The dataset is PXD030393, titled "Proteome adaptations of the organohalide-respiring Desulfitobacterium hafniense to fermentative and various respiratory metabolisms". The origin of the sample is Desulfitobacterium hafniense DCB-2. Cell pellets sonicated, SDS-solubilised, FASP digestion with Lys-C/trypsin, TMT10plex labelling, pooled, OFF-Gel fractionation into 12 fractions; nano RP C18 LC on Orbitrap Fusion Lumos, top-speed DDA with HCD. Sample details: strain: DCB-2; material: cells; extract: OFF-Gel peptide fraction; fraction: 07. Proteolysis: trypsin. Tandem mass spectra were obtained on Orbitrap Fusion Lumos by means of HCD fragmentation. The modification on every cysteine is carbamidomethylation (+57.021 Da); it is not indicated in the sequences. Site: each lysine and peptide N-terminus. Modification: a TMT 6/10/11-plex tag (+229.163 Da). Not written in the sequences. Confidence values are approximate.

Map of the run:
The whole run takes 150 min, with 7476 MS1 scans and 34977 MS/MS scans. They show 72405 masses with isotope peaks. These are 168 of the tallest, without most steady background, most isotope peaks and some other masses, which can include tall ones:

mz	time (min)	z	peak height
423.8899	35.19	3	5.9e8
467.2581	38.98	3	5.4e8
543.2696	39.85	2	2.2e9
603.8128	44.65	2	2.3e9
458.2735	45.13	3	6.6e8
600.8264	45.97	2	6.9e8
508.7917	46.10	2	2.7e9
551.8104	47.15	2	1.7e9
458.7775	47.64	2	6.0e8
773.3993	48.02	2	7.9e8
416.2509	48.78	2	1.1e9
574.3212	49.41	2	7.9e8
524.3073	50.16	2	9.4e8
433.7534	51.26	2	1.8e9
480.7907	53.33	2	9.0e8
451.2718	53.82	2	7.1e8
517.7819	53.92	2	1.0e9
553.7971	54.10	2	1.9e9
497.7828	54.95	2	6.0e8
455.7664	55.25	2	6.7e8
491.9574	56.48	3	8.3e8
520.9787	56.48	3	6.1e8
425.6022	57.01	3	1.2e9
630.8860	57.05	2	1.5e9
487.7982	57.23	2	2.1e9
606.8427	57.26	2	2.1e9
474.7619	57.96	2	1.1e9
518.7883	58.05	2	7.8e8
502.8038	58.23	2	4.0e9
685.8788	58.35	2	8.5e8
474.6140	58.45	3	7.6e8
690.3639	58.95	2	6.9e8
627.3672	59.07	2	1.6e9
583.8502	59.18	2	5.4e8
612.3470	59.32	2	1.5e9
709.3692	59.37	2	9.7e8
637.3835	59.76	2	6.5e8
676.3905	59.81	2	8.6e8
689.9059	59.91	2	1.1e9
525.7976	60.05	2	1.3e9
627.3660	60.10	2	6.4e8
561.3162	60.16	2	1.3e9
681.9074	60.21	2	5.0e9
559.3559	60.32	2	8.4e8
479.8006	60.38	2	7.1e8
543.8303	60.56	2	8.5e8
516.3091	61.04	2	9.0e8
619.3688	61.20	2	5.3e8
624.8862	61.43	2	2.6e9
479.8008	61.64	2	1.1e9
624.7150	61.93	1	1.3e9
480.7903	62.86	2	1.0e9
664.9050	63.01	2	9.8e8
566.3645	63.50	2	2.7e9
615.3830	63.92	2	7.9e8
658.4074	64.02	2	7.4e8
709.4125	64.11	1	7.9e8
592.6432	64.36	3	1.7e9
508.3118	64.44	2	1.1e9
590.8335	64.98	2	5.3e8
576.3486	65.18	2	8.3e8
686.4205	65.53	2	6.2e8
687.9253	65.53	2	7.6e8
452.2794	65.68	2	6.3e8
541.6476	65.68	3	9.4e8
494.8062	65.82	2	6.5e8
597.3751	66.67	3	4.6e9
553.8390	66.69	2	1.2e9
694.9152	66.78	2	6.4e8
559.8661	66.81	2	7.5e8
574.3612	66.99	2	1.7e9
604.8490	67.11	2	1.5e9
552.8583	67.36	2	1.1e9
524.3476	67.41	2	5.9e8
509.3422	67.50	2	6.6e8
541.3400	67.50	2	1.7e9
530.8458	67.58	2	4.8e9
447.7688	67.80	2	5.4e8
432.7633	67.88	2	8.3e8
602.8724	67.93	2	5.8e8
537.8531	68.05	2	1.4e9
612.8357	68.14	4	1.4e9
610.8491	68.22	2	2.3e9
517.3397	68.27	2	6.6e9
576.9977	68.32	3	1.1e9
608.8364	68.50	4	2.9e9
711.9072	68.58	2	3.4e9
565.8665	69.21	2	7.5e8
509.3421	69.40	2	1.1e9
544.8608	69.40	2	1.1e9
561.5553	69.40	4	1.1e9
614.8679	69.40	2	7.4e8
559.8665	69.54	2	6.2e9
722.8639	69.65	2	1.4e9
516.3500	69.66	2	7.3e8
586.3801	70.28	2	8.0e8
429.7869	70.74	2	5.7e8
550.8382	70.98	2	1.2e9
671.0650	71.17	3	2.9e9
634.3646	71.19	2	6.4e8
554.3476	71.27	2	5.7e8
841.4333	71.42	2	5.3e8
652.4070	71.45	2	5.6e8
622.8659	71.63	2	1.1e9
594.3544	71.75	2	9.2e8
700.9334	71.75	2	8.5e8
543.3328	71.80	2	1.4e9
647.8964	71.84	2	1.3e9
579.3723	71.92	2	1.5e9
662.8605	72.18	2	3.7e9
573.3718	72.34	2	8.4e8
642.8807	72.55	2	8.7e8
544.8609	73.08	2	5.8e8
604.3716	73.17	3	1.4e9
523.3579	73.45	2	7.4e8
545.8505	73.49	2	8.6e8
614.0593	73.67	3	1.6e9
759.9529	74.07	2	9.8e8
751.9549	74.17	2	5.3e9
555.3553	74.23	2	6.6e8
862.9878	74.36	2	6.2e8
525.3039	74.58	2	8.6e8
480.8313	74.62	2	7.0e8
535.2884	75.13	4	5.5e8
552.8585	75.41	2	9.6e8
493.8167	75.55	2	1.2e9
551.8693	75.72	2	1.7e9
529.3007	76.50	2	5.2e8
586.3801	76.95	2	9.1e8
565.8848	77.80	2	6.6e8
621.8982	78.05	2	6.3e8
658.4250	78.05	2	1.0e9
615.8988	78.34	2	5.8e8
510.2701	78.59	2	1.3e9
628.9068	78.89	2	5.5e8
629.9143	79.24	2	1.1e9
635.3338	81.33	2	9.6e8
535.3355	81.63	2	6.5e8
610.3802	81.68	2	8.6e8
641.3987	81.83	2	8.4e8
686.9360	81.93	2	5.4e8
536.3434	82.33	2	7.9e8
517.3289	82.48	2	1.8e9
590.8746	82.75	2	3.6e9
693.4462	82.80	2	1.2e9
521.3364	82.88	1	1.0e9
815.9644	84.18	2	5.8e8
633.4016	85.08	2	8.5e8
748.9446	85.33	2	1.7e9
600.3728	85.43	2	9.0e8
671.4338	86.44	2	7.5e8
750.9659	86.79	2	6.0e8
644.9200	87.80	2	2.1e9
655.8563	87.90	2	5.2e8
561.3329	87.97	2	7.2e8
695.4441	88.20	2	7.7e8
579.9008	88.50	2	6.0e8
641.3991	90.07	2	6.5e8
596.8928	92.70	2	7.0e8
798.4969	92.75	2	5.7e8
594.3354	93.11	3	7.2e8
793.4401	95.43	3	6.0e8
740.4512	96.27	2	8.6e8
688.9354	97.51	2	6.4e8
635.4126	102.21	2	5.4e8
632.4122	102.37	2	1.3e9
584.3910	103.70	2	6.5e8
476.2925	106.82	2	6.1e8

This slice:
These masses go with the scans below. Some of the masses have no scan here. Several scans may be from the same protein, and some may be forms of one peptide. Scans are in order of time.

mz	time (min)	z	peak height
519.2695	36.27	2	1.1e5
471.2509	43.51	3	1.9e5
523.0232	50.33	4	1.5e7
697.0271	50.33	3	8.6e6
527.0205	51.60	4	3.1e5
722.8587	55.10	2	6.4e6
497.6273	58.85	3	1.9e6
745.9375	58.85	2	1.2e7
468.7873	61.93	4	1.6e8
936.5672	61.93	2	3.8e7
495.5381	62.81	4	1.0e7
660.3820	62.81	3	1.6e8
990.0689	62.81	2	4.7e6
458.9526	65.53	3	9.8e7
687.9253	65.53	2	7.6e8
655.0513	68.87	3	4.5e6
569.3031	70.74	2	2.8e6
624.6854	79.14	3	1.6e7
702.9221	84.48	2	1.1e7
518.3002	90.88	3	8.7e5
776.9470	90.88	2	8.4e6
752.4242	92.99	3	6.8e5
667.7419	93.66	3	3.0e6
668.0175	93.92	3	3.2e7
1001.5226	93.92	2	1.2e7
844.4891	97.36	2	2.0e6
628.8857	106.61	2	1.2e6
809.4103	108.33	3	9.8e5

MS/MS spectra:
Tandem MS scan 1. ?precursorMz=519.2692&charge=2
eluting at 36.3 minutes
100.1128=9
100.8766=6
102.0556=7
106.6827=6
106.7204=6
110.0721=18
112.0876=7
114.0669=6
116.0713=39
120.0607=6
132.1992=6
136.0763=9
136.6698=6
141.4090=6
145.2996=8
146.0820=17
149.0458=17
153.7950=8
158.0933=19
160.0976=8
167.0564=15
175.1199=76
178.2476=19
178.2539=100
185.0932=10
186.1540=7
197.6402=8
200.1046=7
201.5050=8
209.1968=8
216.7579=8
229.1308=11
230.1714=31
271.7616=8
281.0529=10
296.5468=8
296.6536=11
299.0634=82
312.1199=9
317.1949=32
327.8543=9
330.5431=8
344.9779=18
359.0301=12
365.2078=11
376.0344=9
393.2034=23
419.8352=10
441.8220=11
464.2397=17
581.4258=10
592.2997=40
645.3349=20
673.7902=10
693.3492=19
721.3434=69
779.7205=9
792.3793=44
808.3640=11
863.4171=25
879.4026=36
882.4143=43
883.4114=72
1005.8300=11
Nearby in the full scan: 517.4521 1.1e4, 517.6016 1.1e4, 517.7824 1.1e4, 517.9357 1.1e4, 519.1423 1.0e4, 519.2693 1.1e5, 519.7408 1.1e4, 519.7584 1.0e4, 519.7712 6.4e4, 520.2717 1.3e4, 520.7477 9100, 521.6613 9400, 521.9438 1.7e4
Best match: M[Dioxidation]AQEAAR (prob. 90%)
From: Methyl-accepting chemotaxis sensory transducer (Dhaf_4430, B8FVN3)
Annotated peaks:
- y1, 175.12
- y3, 317.19
- y6, 645.33
- b1, 393.20
- b2, 464.24
- b3, 592.30
- b4, 721.34
- b5, 792.38
- b6, 863.42
- y1-NH3, 158.09
- y2-NH3, 229.13
- a1, 365.21
- a4, 693.35
- immonium E, 102.06
- immonium R-NH3, 112.09
- tag ion, 230.17

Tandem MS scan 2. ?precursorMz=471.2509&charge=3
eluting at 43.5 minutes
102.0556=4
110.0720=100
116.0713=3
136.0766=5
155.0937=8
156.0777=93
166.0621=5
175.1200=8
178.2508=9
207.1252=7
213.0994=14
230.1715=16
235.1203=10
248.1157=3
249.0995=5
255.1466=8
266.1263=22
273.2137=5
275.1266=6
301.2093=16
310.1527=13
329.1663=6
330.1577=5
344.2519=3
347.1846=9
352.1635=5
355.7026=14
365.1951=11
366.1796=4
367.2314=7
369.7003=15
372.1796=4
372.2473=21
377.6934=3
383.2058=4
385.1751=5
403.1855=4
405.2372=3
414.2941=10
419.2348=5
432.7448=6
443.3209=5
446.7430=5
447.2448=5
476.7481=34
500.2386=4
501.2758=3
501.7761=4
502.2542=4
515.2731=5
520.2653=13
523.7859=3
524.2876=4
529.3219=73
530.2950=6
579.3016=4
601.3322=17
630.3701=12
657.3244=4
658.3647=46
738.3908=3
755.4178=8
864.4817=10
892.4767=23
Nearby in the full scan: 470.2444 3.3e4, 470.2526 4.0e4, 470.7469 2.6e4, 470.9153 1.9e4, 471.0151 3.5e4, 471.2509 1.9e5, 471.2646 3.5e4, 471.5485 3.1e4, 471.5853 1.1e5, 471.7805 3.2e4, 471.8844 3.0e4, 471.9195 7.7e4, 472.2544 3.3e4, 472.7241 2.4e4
Best match: ALDEPHHQVH (prob. 99%)
From: Methyl-accepting chemotaxis sensory transducer (Dhaf_4430, B8FVN3)
Annotated peaks:
- y1, 156.08
- y2, 255.15
- y3, 383.21
- y4, 520.27
- y5, 657.32
- y5++, 329.17
- y6++, 377.69
- b1, 301.21
- b2, 414.29
- b3, 529.32
- b4, 658.36
- b5, 755.42
- b6, 892.48
- b6++, 446.74
- b7++, 515.27
- b8++, 579.30
- y3-H2O, 365.20
- y3-NH3, 366.18
- y4-H2O, 502.25
- a1, 273.21
- a4, 630.37
- a6, 864.48
- internal PH-CO, 207.13
- internal PH, 235.12
- internal HQ, 266.13
- internal HH, 275.13
- internal PHH, 372.18
- internal HHQ, 403.19
- internal PHHQ, 500.24
- immonium E, 102.06
- immonium H, 110.07
- tag ion, 230.17
- b6++ iso1, 447.24

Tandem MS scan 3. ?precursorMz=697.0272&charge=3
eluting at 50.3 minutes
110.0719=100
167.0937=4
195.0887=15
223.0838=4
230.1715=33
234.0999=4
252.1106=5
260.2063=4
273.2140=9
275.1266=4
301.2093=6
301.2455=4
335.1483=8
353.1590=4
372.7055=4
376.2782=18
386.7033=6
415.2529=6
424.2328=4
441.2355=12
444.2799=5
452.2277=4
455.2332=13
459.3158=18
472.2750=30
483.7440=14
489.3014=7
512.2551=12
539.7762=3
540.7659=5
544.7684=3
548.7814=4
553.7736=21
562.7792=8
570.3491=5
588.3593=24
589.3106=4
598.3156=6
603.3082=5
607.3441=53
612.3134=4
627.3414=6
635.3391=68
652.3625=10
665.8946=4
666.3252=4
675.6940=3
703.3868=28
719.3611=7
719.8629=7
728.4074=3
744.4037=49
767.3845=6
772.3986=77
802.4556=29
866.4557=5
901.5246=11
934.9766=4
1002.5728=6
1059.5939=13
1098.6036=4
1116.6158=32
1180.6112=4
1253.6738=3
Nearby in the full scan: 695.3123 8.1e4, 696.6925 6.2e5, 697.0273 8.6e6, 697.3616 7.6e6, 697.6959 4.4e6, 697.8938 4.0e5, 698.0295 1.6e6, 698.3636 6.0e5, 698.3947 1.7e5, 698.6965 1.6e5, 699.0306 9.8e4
Best match: AGGGYHHGGTVVDEM[Oxidation]K (prob. 99%)
From: Phage shock protein C, PspC (Dhaf_1233, B8G175)
Annotated peaks:
- y1, 376.28
- y3, 652.36
- y4, 767.38
- y5, 866.46
- y9, 1180.61
- b1, 301.21
- b3, 415.25
- b4, 472.28
- b5, 635.34
- b6, 772.40
- b6++, 386.70
- b7++, 455.23
- b8++, 483.74
- b9++, 512.26
- b10++, 562.78
- b11++, 612.31
- b13++, 719.36
- y2-CH4SO, 459.32
- y3-CH4SO, 588.36
- y4-CH4SO, 703.39
- y5-CH4SO, 802.46
- y6-CH4SO, 901.52
- y7-CH4SO, 1002.57
- y8-CH4SO, 1059.59
- y9-CH4SO, 1116.62
- y10-CH4SO, 1253.67
- b10-H2O++, 553.77
- b11-H2O++, 603.31
- a1, 273.21
- a4, 444.28
- a5, 607.34
- a6, 744.40
- parent-CH4SO+++, 675.69
- internal HG-CO, 167.09
- internal HG, 195.09
- internal HGG, 252.11
- internal HH, 275.13
- internal HGGT, 353.16
- immonium H, 110.07
- tag ion, 230.17
- b13++ iso1, 719.86

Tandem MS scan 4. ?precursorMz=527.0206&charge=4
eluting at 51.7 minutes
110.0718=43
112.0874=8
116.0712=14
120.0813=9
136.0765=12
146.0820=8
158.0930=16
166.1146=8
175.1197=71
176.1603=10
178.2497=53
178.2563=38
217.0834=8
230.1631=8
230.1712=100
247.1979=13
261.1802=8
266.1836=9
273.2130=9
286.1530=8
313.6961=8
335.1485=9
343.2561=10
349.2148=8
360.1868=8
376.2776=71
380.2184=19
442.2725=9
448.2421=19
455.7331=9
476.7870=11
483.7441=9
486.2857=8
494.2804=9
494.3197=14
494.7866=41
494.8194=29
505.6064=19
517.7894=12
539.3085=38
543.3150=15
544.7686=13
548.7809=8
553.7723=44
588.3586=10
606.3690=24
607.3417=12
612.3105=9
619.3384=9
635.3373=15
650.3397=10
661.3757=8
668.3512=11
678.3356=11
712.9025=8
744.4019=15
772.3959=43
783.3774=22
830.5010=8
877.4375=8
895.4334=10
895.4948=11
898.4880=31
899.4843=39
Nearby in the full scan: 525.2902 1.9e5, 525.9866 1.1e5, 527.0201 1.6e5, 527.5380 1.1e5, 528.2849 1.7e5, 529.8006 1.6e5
Compared with scan 3, the neutral mass is about 15.99 Da heavier. Shared peaks include scan 3's b5, b6, b8++, b11++ and y1. Shifted by that mass: scan 3's y3 to 668.35, y4 to 783.38.
Best match: AGGGYHHGGTVVDEM[Dioxidation]K (prob. 90%)
From: Phage shock protein C, PspC (Dhaf_1233, B8G175)
Annotated peaks:
- y1, 376.28
- y2, 539.31
- y3, 668.35
- y4, 783.38
- b5, 635.34
- b6, 772.40
- b8++, 483.74
- b11++, 612.31
- y3-H2O, 650.34
- b10-H2O++, 553.77
- a1, 273.21
- a5, 607.34
- a6, 744.40
- immonium H, 110.07
- immonium Y, 136.08
- tag ion, 230.17

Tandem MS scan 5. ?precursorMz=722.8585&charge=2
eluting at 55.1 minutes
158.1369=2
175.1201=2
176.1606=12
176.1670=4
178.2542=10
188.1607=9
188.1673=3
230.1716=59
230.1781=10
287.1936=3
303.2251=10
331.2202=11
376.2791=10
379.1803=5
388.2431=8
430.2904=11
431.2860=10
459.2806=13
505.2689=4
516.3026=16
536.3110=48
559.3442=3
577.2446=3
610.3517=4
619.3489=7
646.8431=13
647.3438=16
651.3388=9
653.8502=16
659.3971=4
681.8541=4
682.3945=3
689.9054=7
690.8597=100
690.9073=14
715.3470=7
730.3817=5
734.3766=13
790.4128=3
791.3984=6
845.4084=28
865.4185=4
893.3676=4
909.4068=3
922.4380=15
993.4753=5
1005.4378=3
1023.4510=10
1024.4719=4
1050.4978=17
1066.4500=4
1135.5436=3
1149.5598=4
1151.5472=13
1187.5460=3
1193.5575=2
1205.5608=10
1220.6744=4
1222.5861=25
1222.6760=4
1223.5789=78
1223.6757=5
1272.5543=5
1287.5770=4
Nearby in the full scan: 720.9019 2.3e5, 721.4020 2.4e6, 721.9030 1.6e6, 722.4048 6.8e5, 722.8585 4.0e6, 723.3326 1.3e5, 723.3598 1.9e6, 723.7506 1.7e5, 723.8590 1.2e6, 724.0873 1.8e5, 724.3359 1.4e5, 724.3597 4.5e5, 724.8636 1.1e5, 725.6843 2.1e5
Best match: TGAGMM[Oxidation]DCK (prob. 98%)
From: Elongation factor Ts (tsf, B8FRG4)
Annotated peaks:
- y1, 376.28
- y2, 536.31
- y3, 651.34
- b1, 331.22
- b2, 388.24
- b3, 459.28
- b4, 516.30
- b5, 647.34
- b7, 909.41
- y4-CH4SO, 734.38
- y5-CH4SO, 865.42
- y6-CH4SO, 922.44
- y7-CH4SO, 993.48
- y8-CH4SO, 1050.50
- b6-CH4SO, 730.38
- b7-CH4SO, 845.41
- b8-CH4SO, 1005.44
- a1, 303.23
- a3, 431.29
- a5, 619.35
- parent-CH4SO++, 690.86
- tag ion, 230.17

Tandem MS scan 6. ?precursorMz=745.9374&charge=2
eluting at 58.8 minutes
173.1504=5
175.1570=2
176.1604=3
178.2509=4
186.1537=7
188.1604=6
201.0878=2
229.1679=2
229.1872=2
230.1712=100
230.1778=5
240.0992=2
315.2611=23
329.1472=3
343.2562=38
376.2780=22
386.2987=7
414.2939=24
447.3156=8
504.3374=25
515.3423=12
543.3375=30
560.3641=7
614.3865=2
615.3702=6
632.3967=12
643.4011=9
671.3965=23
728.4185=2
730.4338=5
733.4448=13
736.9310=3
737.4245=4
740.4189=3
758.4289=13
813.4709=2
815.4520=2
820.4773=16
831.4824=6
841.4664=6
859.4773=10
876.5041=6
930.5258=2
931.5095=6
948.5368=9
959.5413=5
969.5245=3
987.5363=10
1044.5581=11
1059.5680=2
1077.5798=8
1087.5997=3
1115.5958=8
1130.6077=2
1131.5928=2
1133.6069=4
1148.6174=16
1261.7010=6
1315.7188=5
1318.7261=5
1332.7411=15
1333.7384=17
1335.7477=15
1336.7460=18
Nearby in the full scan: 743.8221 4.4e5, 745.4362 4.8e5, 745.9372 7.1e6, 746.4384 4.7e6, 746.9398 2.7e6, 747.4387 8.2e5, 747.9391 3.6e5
Best match: LAEQSTQGAK (prob. 99%)
From: Methyl-accepting chemotaxis sensory transducer (Dhaf_4430, B8FVN3)
Annotated peaks:
- y1, 376.28
- y2, 447.32
- y3, 504.34
- y4, 632.40
- y5, 733.44
- y6, 820.48
- y7, 948.54
- y8, 1077.58
- y9, 1148.62
- b1, 343.26
- b2, 414.29
- b3, 543.34
- b4, 671.40
- b5, 758.43
- b6, 859.48
- b7, 987.54
- b8, 1044.56
- b9, 1115.60
- y4-H2O, 614.39
- y4-NH3, 615.37
- y7-H2O, 930.53
- y7-NH3, 931.51
- y8-H2O, 1059.57
- y9-H2O, 1130.61
- y9-NH3, 1131.59
- b5-H2O, 740.42
- b6-H2O, 841.47
- b7-H2O, 969.52
- a1, 315.26
- a2, 386.30
- a3, 515.34
- a4, 643.40
- a5, 730.43
- a6, 831.48
- a7, 959.54
- a9, 1087.60
- parent-H2O++, 736.93
- parent-NH3++, 737.42
- internal AE, 201.09
- internal AEQ, 329.15
- tag ion, 230.17

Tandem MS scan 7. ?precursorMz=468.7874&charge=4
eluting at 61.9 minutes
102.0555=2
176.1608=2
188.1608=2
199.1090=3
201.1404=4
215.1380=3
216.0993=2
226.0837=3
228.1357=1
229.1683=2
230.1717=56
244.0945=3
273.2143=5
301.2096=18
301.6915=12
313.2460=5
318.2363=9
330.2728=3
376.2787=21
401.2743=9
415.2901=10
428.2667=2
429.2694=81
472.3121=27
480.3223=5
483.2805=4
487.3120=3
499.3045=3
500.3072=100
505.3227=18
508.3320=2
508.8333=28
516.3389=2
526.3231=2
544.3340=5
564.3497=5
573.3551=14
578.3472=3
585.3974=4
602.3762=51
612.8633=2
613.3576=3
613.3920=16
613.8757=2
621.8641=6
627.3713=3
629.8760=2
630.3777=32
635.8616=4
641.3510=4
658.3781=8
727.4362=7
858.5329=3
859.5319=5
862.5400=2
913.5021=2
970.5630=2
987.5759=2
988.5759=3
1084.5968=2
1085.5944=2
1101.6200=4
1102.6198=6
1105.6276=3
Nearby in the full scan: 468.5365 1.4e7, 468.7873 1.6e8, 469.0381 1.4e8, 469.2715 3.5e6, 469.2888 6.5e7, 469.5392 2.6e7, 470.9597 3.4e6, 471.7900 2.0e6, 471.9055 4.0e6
Best match: AQALNEGKPEK (prob. 99%)
From: Elongation factor Ts (tsf, B8FRG4)
Annotated peaks:
- y1, 376.28
- y2, 505.32
- y3, 602.38
- y3++, 301.69
- y4++, 480.32
- y5++, 508.83
- y6++, 573.36
- y7++, 630.38
- b1, 301.21
- b2, 429.27
- b3, 500.31
- b4, 613.39
- b5, 727.44
- b7, 913.50
- y2-H2O, 487.31
- y6-H2O++, 564.35
- y7-NH3++, 621.86
- b3-NH3, 483.28
- b8-NH3++, 627.37
- a1, 273.21
- a2, 401.27
- a3, 472.31
- a4, 585.40
- internal NE-CO, 216.10
- internal NE-H2O, 226.08
- internal LN, 228.14
- internal NE, 244.09
- internal GK, 415.29
- internal EGK-H2O, 526.32
- internal EGK, 544.33
- internal NEGK, 658.38
- immonium E, 102.06
- tag ion, 230.17

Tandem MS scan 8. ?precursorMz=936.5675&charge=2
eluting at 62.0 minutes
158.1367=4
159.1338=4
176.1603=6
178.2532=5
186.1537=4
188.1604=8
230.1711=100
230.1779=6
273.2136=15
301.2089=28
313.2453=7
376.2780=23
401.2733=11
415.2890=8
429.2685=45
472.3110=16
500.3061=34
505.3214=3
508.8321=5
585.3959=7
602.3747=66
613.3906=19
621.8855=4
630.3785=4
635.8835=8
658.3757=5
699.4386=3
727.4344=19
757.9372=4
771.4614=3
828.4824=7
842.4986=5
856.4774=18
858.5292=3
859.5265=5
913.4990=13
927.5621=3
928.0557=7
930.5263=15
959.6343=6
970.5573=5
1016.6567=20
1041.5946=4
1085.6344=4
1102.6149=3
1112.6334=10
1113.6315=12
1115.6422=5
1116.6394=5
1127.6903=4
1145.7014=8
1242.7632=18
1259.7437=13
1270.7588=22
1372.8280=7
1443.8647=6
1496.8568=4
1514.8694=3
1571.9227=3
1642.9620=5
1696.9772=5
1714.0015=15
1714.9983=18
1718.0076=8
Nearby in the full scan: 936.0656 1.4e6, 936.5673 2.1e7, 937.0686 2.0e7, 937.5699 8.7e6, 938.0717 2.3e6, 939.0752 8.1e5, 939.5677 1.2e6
Same neutral mass as scan 7, at another charge and at about the same time. Recurring here: scan 7's b4, b5, b7, y1, y2, y3, y5++ and y7++.
Best match: AQALNEGKPEK (prob. 99%)
From: Elongation factor Ts (tsf, B8FRG4)
Annotated peaks:
- y1, 376.28
- y2, 505.32
- y3, 602.37
- y4, 959.63
- y5, 1016.66
- y5++, 508.83
- y6, 1145.70
- y7, 1259.74
- y7++, 630.38
- y8, 1372.83
- y9, 1443.86
- y10, 1571.92
- b1, 301.21
- b2, 429.27
- b3, 500.31
- b4, 613.39
- b5, 727.43
- b6, 856.48
- b7, 913.50
- b8, 1270.76
- b8++, 635.88
- b10, 1496.86
- y6-H2O, 1127.69
- a1, 273.21
- a2, 401.27
- a3, 472.31
- a4, 585.40
- a5, 699.44
- a6, 828.48
- a8, 1242.76
- parent-H2O++, 927.56
- parent-NH3++, 928.06
- internal GK, 415.29
- internal NEGK, 658.38
- tag ion, 230.17

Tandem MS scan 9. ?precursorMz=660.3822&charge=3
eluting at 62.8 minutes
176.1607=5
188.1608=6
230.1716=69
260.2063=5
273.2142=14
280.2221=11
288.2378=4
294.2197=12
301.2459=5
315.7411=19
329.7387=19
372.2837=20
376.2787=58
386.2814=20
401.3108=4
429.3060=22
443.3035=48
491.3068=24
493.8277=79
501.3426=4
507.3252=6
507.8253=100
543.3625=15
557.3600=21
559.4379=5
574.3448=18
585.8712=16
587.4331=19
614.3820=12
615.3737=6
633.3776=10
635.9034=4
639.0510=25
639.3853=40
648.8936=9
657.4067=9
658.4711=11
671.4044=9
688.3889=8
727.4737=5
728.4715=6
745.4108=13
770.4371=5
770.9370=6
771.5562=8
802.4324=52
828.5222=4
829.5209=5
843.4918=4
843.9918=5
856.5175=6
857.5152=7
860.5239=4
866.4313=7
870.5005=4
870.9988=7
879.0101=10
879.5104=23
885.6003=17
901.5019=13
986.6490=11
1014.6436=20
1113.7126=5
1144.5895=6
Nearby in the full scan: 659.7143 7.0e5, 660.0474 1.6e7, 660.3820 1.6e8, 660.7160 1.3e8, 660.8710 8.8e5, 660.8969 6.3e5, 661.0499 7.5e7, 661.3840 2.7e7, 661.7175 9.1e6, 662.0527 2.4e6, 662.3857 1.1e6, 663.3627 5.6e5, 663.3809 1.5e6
Best match: KALNEVGGNM[Oxidation]DK (prob. 99%)
From: Elongation factor Ts (tsf, B8FRG4)
Annotated peaks:
- y1, 376.28
- y2, 491.31
- y6, 866.43
- b1, 587.43
- b1++, 294.22
- b2, 658.47
- b2++, 329.74
- b3, 771.56
- b3++, 386.28
- b4, 885.60
- b4++, 443.30
- b5, 1014.64
- b5++, 507.83
- b6, 1113.71
- b6++, 557.36
- b7++, 585.87
- b8++, 614.38
- b9++, 671.40
- b11++, 802.43
- y3-CH4SO, 574.34
- y4-CH4SO, 688.39
- y5-CH4SO, 745.41
- y7-CH4SO, 901.50
- y9-CH4SO, 1144.59
- a1, 559.44
- a5, 986.65
- parent-CH4SO+++, 639.05
- tag ion, 230.17
- parent-CH4SO+++ iso1, 639.39

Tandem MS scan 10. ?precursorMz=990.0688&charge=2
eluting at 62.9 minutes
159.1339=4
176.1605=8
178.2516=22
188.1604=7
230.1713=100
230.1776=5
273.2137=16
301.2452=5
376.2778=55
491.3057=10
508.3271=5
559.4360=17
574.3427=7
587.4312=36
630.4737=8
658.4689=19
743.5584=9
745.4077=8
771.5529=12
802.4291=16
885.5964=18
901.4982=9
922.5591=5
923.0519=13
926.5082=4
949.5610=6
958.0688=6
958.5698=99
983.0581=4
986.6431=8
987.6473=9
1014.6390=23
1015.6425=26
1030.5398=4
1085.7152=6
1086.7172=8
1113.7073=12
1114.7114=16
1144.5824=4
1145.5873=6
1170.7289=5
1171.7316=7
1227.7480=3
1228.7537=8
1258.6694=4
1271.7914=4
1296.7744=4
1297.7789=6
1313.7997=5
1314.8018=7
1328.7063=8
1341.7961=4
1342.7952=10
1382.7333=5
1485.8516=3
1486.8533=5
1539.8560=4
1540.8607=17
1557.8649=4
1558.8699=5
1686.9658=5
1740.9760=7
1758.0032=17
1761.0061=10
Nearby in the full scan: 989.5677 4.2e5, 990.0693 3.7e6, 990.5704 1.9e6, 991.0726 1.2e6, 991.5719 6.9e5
The same neutral mass as scan 9, at another charge and at about the same time. Shared peaks include that scan's b2, b3, b4, b5, b6, b11++, y1 and y2.
Best match: KALNEVGGNM[Oxidation]DK (prob. 99%)
From: Elongation factor Ts (tsf, B8FRG4)
Annotated peaks:
- y1, 376.28
- y2, 491.31
- b1, 587.43
- b2, 658.47
- b3, 771.55
- b4, 885.60
- b5, 1014.64
- b6, 1113.71
- b7, 1170.73
- b8, 1227.75
- b9, 1341.80
- b11++, 802.43
- y3-CH4SO, 574.34
- y5-CH4SO, 745.41
- y7-CH4SO, 901.50
- y8-CH4SO, 1030.54
- y9-CH4SO, 1144.58
- y11-CH4SO, 1328.71
- b11-CH4SO, 1539.86
- a1, 559.44
- a2, 630.47
- a3, 743.56
- a5, 986.64
- a6, 1085.72
- a9, 1313.80
- parent-CH4SO++, 958.07
- tag ion, 230.17
- a5 iso1, 987.65
- b5 iso1, 1015.64
- b6 iso1, 1114.71
- b7 iso1, 1171.73
- a9 iso1, 1314.80

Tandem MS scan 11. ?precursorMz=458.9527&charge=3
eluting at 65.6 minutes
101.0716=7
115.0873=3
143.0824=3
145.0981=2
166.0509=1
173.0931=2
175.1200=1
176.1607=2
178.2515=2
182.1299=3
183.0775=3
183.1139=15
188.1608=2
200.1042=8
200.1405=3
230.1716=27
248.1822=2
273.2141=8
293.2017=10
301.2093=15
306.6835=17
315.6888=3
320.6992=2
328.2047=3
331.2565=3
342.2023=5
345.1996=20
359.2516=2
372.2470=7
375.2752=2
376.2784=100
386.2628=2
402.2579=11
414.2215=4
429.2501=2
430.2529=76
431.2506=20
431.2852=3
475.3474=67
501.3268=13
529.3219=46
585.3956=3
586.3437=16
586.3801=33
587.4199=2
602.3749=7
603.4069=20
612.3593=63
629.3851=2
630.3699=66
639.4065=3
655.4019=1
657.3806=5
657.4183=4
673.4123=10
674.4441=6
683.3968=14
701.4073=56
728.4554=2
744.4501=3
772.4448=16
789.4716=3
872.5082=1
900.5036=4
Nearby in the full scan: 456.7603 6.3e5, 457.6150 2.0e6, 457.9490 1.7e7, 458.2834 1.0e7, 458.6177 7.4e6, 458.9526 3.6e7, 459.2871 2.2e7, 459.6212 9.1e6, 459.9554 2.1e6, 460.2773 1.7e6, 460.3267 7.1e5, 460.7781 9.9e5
Best match: AEVTAAQVK (prob. 99%)
From: Elongation factor Ts (tsf, B8FRG4)
Annotated peaks:
- y1, 376.28
- y2, 475.35
- y3, 603.41
- y4, 674.44
- b1, 301.21
- b2, 430.25
- b3, 529.32
- b4, 630.37
- b5, 701.41
- b6, 772.44
- b7, 900.50
- y1-NH3, 359.25
- y3-H2O, 585.40
- y3-NH3, 586.38
- y4-NH3, 657.42
- y5-NH3, 728.46
- b4-H2O, 612.36
- b5-H2O, 683.40
- a1, 273.21
- a2, 402.26
- a3, 501.33
- a4, 602.37
- a5, 673.41
- a6, 744.45
- a7, 872.51
- internal AA-CO, 115.09
- internal AA, 143.08
- internal TA-CO, 145.10
- internal TA, 173.09
- internal AQ, 200.10
- immonium Q, 101.07
- tag ion, 230.17

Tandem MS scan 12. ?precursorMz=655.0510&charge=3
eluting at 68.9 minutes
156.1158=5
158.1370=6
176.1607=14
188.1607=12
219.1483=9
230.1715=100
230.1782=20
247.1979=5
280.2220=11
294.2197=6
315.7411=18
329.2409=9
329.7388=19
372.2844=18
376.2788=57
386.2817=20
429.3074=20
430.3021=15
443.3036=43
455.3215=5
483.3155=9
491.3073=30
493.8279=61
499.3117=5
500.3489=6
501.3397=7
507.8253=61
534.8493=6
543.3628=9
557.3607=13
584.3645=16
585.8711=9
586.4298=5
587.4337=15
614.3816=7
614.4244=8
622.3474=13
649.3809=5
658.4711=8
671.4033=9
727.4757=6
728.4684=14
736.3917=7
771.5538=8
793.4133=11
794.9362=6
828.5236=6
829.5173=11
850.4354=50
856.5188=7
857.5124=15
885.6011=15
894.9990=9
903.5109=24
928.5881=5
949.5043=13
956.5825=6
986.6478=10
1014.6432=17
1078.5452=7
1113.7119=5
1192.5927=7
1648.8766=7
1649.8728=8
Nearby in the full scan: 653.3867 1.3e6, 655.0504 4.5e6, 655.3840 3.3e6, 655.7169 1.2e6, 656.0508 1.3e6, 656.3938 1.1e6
Relative to scan 10, the neutral mass is about 15.99 Da lighter. Recurring here: scan 10's b1, b2, b3, b4, b5, b6, y1 and y2.
Best match: KALNEVGGNMDK (prob. 99%)
From: Elongation factor Ts (tsf, B8FRG4)
Annotated peaks:
- y1, 376.28
- y2, 491.31
- y3, 622.35
- y4, 736.39
- y5, 793.41
- y6, 850.44
- y7, 949.50
- y8, 1078.55
- y9, 1192.59
- b1, 587.43
- b1++, 294.22
- b2, 658.47
- b2++, 329.74
- b3, 771.55
- b3++, 386.28
- b4, 885.60
- b4++, 443.30
- b5, 1014.64
- b5++, 507.83
- b6, 1113.71
- b6++, 557.36
- b7++, 585.87
- b8++, 614.38
- b9++, 671.40
- b5-NH3++, 499.31
- a5, 986.65
- parent-NH3+++, 649.38
- tag ion, 230.17

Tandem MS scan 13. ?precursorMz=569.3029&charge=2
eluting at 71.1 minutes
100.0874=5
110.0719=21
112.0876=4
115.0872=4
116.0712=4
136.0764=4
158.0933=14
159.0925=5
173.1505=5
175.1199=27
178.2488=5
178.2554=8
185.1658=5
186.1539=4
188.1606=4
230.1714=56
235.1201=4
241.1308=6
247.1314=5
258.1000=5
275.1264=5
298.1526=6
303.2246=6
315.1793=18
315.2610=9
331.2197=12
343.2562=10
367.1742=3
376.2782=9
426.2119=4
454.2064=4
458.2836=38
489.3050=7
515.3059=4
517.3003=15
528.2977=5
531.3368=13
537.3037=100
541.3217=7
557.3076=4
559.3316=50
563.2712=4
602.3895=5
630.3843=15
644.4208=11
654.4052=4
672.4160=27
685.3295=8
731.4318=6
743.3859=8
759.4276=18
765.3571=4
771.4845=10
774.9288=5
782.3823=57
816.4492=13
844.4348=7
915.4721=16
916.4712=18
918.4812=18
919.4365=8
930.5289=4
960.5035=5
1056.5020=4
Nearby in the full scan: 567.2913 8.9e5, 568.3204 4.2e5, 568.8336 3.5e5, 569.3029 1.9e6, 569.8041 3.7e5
Best match: TWLEGM[Oxidation]R (prob. 85%)
From: Methyl-accepting chemotaxis sensory transducer (Dhaf_4430, B8FVN3)
Annotated peaks:
- y1, 175.12
- b1, 331.22
- b2, 517.30
- b3, 630.38
- b4, 759.43
- b5, 816.45
- y1-NH3, 158.09
- y3-CH4SO, 315.18
- y5-CH4SO, 557.31
- y6-CH4SO, 743.39
- a1, 303.22
- a2, 489.31
- a3, 602.39
- a4, 731.43
- parent-CH4SO++, 537.30
- immonium R-NH3, 112.09
- immonium W, 159.09
- tag ion, 230.17

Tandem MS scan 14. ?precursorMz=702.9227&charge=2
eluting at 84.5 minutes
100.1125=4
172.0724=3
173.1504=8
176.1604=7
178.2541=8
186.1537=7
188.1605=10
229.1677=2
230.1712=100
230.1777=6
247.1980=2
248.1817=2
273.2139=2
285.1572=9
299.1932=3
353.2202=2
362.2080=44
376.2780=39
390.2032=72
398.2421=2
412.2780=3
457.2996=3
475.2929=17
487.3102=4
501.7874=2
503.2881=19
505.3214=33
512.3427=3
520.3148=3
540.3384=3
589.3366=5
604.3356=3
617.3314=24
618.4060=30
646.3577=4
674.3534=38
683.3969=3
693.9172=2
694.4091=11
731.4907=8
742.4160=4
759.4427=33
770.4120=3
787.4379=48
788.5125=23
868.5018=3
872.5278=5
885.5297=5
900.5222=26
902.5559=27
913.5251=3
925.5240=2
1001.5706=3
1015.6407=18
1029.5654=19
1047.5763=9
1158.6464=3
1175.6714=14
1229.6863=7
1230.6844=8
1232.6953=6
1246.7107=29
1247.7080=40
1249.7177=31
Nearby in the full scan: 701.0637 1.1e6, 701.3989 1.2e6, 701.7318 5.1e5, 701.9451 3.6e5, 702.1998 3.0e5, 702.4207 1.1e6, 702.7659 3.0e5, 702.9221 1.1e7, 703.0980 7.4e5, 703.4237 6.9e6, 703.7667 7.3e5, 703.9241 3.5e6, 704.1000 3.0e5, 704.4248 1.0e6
Best match: CINGLIEK (prob. 99%)
From: Methyl-accepting chemotaxis sensory transducer (Dhaf_4430, B8FVN3)
Annotated peaks:
- y1, 376.28
- y2, 505.32
- y3, 618.41
- y4, 731.49
- y5, 788.51
- y6, 902.56
- y7, 1015.64
- b1, 390.20
- b2, 503.29
- b3, 617.33
- b4, 674.35
- b5, 787.44
- b6, 900.52
- b7, 1029.57
- y2-H2O, 487.31
- y6-NH3, 885.53
- b5-NH3, 770.41
- a1, 362.21
- a2, 475.29
- a3, 589.34
- a4, 646.36
- a5, 759.44
- a6, 872.53
- a7, 1001.57
- parent-H2O++, 693.92
- parent-NH3++, 694.41
- internal NG, 172.07
- internal ING, 285.16
- internal INGL, 398.24
- tag ion, 230.17

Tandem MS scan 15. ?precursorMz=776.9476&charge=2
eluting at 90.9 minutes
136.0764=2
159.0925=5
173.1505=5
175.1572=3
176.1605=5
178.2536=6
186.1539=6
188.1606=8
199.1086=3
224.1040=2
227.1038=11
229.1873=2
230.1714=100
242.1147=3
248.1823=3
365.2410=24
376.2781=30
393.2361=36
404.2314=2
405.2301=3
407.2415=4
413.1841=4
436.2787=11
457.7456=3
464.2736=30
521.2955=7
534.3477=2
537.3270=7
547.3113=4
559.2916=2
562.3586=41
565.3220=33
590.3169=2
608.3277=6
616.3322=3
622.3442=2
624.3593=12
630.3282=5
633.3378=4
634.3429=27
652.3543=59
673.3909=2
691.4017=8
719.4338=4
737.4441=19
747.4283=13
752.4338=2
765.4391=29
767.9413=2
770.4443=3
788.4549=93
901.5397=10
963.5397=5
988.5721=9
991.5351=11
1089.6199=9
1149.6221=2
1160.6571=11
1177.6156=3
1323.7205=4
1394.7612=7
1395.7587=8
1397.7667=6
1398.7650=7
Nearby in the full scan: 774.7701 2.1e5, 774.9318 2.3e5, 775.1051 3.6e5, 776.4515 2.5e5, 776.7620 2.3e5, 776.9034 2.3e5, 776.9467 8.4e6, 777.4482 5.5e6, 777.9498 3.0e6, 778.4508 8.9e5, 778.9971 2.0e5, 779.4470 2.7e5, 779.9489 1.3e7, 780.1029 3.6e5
Best match: YATSLPEWK (prob. 99%)
From: Probable membrane transporter protein (Dhaf_0238, B8G0N7)
Annotated peaks:
- y1, 376.28
- y2, 562.36
- y3, 691.40
- y4, 788.45
- y5, 901.54
- y6, 988.57
- y7, 1089.62
- y8, 1160.66
- b1, 393.24
- b2, 464.27
- b3, 565.32
- b4, 652.35
- b5, 765.44
- b7, 991.54
- b8, 1177.62
- y3-H2O, 673.39
- y4-H2O, 770.44
- b3-H2O, 547.31
- b4-H2O, 634.34
- b5-H2O, 747.43
- a1, 365.24
- a2, 436.28
- a3, 537.33
- a4, 624.36
- a5, 737.44
- a7, 963.54
- a8, 1149.62
- parent-H2O++, 767.94
- internal PE-CO, 199.11
- internal PE, 227.10
- internal PEW, 413.18
- immonium Y, 136.08
- immonium W, 159.09
- tag ion, 230.17

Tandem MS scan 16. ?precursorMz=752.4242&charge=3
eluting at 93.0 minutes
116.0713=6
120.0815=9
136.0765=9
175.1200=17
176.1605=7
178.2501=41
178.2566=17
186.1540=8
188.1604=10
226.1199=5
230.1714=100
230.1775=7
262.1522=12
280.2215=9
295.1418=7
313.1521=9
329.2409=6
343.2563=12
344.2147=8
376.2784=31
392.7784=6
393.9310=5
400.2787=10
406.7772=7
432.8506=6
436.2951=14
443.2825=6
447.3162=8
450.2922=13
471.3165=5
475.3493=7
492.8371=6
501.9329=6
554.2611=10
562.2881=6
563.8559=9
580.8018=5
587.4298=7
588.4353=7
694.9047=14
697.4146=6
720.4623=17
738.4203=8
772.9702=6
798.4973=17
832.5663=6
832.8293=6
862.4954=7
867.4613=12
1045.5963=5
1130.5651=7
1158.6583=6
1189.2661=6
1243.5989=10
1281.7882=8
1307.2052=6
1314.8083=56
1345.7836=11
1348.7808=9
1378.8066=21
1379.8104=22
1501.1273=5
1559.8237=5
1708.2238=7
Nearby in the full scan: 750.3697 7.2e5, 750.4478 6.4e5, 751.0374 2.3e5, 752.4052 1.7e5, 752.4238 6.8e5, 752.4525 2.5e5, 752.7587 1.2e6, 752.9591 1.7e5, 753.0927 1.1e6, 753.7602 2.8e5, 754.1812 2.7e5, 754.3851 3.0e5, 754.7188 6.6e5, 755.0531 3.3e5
Best match: KPQSINFDSIIYESR (prob. 99%)
From: HTH-type transcriptional regulatory protein TyrR (Dhaf_1326, B8G264)
Annotated peaks:
- y1, 175.12
- y2, 262.15
- y4, 554.26
- y7, 867.46
- y10, 1243.60
- b1, 587.43
- b3++, 406.78
- b4++, 450.29
- b6++, 563.86
- b8++, 694.90
- b9++, 738.42
- immonium F, 120.08
- immonium Y, 136.08
- tag ion, 230.17

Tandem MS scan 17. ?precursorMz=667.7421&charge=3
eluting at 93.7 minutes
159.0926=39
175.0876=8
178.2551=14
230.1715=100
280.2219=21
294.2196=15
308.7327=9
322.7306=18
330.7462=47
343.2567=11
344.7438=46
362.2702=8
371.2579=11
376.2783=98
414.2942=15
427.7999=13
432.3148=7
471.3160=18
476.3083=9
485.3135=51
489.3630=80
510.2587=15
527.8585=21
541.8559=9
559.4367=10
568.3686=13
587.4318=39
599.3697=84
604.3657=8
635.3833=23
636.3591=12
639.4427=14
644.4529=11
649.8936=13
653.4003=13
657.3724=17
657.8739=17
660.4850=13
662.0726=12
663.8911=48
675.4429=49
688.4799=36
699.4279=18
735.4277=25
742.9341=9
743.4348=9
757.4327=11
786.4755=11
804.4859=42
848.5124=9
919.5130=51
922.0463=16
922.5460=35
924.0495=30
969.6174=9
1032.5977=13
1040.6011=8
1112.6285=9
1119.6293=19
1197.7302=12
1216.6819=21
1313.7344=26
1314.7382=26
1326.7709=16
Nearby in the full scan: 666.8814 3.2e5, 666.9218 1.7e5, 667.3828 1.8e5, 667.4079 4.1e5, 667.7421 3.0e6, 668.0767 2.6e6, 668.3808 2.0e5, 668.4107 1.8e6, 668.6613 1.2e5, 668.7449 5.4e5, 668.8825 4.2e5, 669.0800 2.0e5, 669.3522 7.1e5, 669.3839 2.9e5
Best match: KTPPSIDEWLK (prob. 99%)
From: Molybdopterin converting factor, subunit 2 (Dhaf_0984, B8FYF7)
Annotated peaks:
- y1, 376.28
- y2, 489.36
- y3, 675.44
- y4, 804.49
- y5, 919.51
- y6, 1032.60
- y7, 1119.63
- y8, 1216.68
- y9, 1313.73
- y9++, 657.37
- b1, 587.43
- b1++, 294.22
- b2, 688.48
- b2++, 344.74
- b5, 969.62
- b5++, 485.31
- b6++, 541.86
- b7, 1197.73
- b7++, 599.37
- b8, 1326.77
- b8++, 663.89
- y4-H2O, 786.48
- b5-H2O++, 476.31
- a1, 559.44
- a2, 660.49
- parent-NH3+++, 662.07
- internal PPSID, 510.26
- immonium W, 159.09
- tag ion, 230.17
- y9++ iso1, 657.87
- y9 iso1, 1314.74

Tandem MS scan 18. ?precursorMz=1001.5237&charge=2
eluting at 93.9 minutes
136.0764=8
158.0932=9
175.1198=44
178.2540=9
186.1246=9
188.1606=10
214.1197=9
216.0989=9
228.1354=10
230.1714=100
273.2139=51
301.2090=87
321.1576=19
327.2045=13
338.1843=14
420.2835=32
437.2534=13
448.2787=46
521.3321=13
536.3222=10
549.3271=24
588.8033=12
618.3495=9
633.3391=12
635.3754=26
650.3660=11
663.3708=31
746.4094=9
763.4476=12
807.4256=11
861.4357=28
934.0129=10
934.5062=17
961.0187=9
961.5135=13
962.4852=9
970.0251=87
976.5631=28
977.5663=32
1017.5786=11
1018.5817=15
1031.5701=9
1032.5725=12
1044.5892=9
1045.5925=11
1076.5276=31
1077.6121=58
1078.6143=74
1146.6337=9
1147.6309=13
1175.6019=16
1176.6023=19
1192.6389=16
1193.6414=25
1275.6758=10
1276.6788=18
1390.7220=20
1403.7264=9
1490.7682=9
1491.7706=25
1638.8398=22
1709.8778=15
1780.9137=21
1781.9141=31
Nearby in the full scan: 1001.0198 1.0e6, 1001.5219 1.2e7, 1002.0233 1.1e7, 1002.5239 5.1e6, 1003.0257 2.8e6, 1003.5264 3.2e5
Best match: AFTNM[Oxidation]DTNVINVVYR (prob. 99%)
From: Ribosome hibernation promoting factor (hpf, B8FYZ1)
Annotated peaks:
- y1, 175.12
- y2, 338.18
- y3, 437.25
- y4, 536.32
- y5, 650.37
- y6, 763.45
- y8, 976.56
- y9, 1077.61
- y10, 1192.64
- b1, 301.21
- b2, 448.28
- b3, 549.33
- b4, 663.37
- y1-NH3, 158.09
- y2-NH3, 321.16
- y5-NH3, 633.34
- y10-NH3, 1175.60
- y11-CH4SO, 1275.68
- y13-CH4SO, 1490.77
- b5-CH4SO, 746.41
- b6-CH4SO, 861.44
- b7-CH4SO, 962.49
- b8-CH4SO, 1076.53
- a1, 273.21
- a2, 420.28
- a3, 521.33
- a4, 635.38
- internal NVI, 327.20
- immonium Y, 136.08
- tag ion, 230.17
- y8 iso1, 977.57
- y9 iso1, 1078.61
- y10-NH3 iso1, 1176.60

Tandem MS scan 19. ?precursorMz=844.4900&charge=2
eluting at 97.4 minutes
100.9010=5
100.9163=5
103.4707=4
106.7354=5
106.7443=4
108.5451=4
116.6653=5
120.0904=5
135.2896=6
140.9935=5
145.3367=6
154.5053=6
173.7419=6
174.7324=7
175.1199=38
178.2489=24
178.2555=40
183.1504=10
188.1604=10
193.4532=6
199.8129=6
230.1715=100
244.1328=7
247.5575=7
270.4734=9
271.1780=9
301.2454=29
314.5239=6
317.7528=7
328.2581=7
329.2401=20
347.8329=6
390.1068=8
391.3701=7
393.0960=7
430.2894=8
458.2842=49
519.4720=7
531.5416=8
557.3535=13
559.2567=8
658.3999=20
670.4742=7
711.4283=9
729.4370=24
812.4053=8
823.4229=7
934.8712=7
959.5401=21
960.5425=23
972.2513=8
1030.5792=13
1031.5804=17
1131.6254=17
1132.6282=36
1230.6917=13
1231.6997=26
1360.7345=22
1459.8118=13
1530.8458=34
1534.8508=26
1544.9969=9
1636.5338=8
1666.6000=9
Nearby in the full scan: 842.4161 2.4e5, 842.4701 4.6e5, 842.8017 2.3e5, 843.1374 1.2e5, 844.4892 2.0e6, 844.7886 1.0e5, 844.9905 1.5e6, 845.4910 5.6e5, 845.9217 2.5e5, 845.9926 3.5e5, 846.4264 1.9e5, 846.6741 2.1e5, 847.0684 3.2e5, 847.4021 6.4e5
Best match: VEVTAP[Oxidation]LQGM[Oxidation]ILR (prob. 70%)
From: Ribosome hibernation promoting factor (hpf, B8FYZ1), if the peptide is right
Annotated peaks:
- y1, 175.12
- y8, 959.54
- y9, 1030.58
- y10, 1131.63
- y11, 1230.69
- b1, 329.24
- b2, 458.28
- b3, 557.35
- b4, 658.40
- b5, 729.44
- y2-NH3, 271.18
- b5-H2O, 711.43
- a1, 301.25
- a2, 430.29
- internal P[Oxidation]LQGM[Oxidation], 559.26
- tag ion, 230.17
- y8 iso1, 960.54

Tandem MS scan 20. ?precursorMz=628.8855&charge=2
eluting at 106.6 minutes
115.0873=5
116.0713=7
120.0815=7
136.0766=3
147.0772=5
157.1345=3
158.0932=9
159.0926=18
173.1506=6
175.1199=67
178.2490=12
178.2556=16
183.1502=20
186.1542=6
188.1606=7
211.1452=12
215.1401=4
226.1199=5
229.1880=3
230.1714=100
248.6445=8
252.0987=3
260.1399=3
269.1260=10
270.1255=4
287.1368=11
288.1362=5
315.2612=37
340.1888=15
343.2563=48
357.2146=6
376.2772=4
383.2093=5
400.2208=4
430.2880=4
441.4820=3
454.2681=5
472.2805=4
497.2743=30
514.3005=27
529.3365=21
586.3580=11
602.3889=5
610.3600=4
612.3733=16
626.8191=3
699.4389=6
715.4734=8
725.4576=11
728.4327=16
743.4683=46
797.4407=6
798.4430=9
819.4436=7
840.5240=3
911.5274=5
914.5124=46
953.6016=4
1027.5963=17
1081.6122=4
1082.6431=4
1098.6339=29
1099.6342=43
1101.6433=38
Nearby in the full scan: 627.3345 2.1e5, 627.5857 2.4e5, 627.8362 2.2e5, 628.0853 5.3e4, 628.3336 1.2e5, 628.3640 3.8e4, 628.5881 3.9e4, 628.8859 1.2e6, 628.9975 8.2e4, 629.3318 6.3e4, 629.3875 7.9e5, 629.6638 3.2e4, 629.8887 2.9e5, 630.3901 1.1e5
Best match: IWTLPLER (prob. 99%)
From: Transcription activator effector binding (Dhaf_0763, B8FW41)
Annotated peaks:
- y1, 175.12
- y4, 514.30
- y6, 728.43
- y7, 914.51
- b1, 343.26
- b2, 529.34
- b4, 743.47
- b5, 840.52
- b6, 953.60
- b7, 1082.64
- y1-NH3, 158.09
- y2-NH3, 287.14
- y3-NH3, 400.22
- y4-NH3, 497.27
- y5-NH3, 610.36
- b3-H2O, 612.37
- b4-H2O, 725.46
- a1, 315.26
- a3, 602.39
- a4, 715.47
- internal LP-CO, 183.15
- internal LP, 211.15
- internal TL, 215.14
- internal WT-CO, 260.14
- internal WT-H2O, 270.13
- internal WT, 288.14
- internal PLE, 340.19
- immonium W, 159.09
- tag ion, 230.17

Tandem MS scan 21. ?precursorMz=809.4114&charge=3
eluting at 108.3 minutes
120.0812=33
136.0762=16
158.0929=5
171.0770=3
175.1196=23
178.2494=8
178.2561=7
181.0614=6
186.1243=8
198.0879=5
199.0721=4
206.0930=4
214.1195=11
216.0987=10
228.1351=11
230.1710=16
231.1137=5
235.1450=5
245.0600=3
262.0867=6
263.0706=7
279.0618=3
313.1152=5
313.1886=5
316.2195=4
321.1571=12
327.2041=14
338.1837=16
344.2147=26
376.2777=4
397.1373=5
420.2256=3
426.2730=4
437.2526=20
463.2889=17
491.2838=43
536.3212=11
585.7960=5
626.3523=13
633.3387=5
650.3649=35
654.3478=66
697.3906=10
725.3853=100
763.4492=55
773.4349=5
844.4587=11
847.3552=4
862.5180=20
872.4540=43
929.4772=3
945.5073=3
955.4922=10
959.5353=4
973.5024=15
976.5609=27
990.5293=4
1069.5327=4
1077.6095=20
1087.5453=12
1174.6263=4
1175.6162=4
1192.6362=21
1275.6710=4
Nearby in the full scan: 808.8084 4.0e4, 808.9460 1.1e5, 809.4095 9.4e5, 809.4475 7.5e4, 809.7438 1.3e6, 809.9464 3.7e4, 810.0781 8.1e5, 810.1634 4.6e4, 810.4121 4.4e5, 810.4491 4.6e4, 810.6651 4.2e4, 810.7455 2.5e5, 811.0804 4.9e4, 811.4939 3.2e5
Relative to scan 18, this peptide measures about 424.18 Da heavier. Shared peaks include scan 18's y2, y3, y4, y5, y6, y8, y9 and y10. Shifted by that mass: that scan's b1 to 725.39 (b4 here), b2 to 872.45 (b5 here), b3 to 973.50 (b6 here), b4 to 1087.55 (b7 here).
Best match: NFYAFTNM[Oxidation]DTNVINVVYR (prob. 99%)
From: Ribosome hibernation promoting factor (hpf, B8FYZ1)
Annotated peaks:
- y1, 175.12
- y2, 338.18
- y3, 437.25
- y4, 536.32
- y5, 650.36
- y6, 763.45
- y7, 862.52
- y8, 976.56
- y9, 1077.61
- y10, 1192.64
- b1, 344.21
- b2, 491.28
- b3, 654.35
- b4, 725.39
- b5, 872.45
- b6, 973.50
- b7, 1087.55
- y1-NH3, 158.09
- y2-NH3, 321.16
- y3-NH3, 420.23
- y5-NH3, 633.34
- y8-NH3, 959.54
- y10-H2O, 1174.63
- y10-NH3, 1175.62
- y11-CH4SO, 1275.67
- b6-H2O, 955.49
- b7-H2O, 1069.53
- a1, 316.22
- a2, 463.29
- a3, 626.35
- a4, 697.39
- a5, 844.46
- a6, 945.51
- internal NV-CO, 186.12
- internal TN-H2O, 198.09
- internal NV, 214.12
- internal TN, 216.10
- internal IN, 228.14
- internal NM[Oxidation], 262.09
- internal M[Oxidation]D, 263.07
- internal NVV, 313.19
- internal NVI, 327.20
- internal VINV, 426.27
- immonium F, 120.08
- immonium Y, 136.08
- tag ion, 230.17

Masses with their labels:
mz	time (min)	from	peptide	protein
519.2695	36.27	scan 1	M[Dioxidation]AQEAAR	Methyl-accepting chemotaxis sensory transducer (B8FVN3)
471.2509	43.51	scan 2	ALDEPHHQVH	Methyl-accepting chemotaxis sensory transducer (B8FVN3)
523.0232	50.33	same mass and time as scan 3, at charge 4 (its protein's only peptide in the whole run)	AGGGYHHGGTVVDEM[Oxidation]K	Phage shock protein C, PspC (B8G175) (rests on one peptide)
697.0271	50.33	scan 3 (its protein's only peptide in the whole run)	AGGGYHHGGTVVDEM[Oxidation]K	Phage shock protein C, PspC (B8G175) (rests on one peptide)
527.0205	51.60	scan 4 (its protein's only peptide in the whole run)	AGGGYHHGGTVVDEM[Dioxidation]K	Phage shock protein C, PspC (B8G175) (rests on one peptide)
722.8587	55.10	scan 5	TGAGMM[Oxidation]DCK	tsf
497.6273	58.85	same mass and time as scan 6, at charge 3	LAEQSTQGAK	Methyl-accepting chemotaxis sensory transducer (B8FVN3)
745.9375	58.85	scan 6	LAEQSTQGAK	Methyl-accepting chemotaxis sensory transducer (B8FVN3)
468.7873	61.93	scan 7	AQALNEGKPEK	tsf
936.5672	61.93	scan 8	AQALNEGKPEK	tsf
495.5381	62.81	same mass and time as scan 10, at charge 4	KALNEVGGNM[Oxidation]DK	tsf
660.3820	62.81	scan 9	KALNEVGGNM[Oxidation]DK	tsf
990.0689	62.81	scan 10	KALNEVGGNM[Oxidation]DK	tsf
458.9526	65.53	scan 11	AEVTAAQVK	tsf
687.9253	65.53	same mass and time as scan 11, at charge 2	AEVTAAQVK	tsf
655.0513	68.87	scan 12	KALNEVGGNMDK	tsf
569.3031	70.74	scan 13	TWLEGM[Oxidation]R	Methyl-accepting chemotaxis sensory transducer (B8FVN3)
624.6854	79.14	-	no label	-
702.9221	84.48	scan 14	CINGLIEK	Methyl-accepting chemotaxis sensory transducer (B8FVN3)
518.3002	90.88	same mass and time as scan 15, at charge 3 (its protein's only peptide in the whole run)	YATSLPEWK	Probable membrane transporter protein (B8G0N7) (rests on one peptide)
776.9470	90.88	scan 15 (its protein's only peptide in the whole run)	YATSLPEWK	Probable membrane transporter protein (B8G0N7) (rests on one peptide)
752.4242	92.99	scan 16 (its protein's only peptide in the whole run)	KPQSINFDSIIYESR	HTH-type transcriptional regulatory protein TyrR (B8G264) (rests on one peptide)
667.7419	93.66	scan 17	KTPPSIDEWLK	Molybdopterin converting factor, subunit 2 (B8FYF7)
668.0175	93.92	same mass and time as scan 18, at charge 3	AFTNM[Oxidation]DTNVINVVYR	hpf
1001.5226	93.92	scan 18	AFTNM[Oxidation]DTNVINVVYR	hpf
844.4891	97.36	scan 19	VEVTAP[Oxidation]LQGM[Oxidation]ILR (uncertain)	hpf, if the peptide is right
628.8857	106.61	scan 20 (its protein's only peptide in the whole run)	IWTLPLER	Transcription activator effector binding (B8FW41) (rests on one peptide)
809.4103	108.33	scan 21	NFYAFTNM[Oxidation]DTNVINVVYR	hpf

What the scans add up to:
- Scans 1, 2, 6, 13 and 14: 5 peptides of Methyl-accepting chemotaxis sensory transducer (Dhaf_4430, B8FVN3). These scans cover residues 72-78, 377-386, 583-592, 594-600 and 627-634 of its 641 residues.
- Scans 5, 7, 8, 9, 10, 11 and 12: 4 peptides of Elongation factor Ts (tsf, B8FRG4). These scans cover residues 2-10, 16-36 and 129-139 of its 217 residues.
- Scans 18 and 21: 2 peptides of Ribosome hibernation promoting factor (hpf, B8FYZ1). These scans cover residues 145-162 of its 175 residues. Scan 19 may belong here too.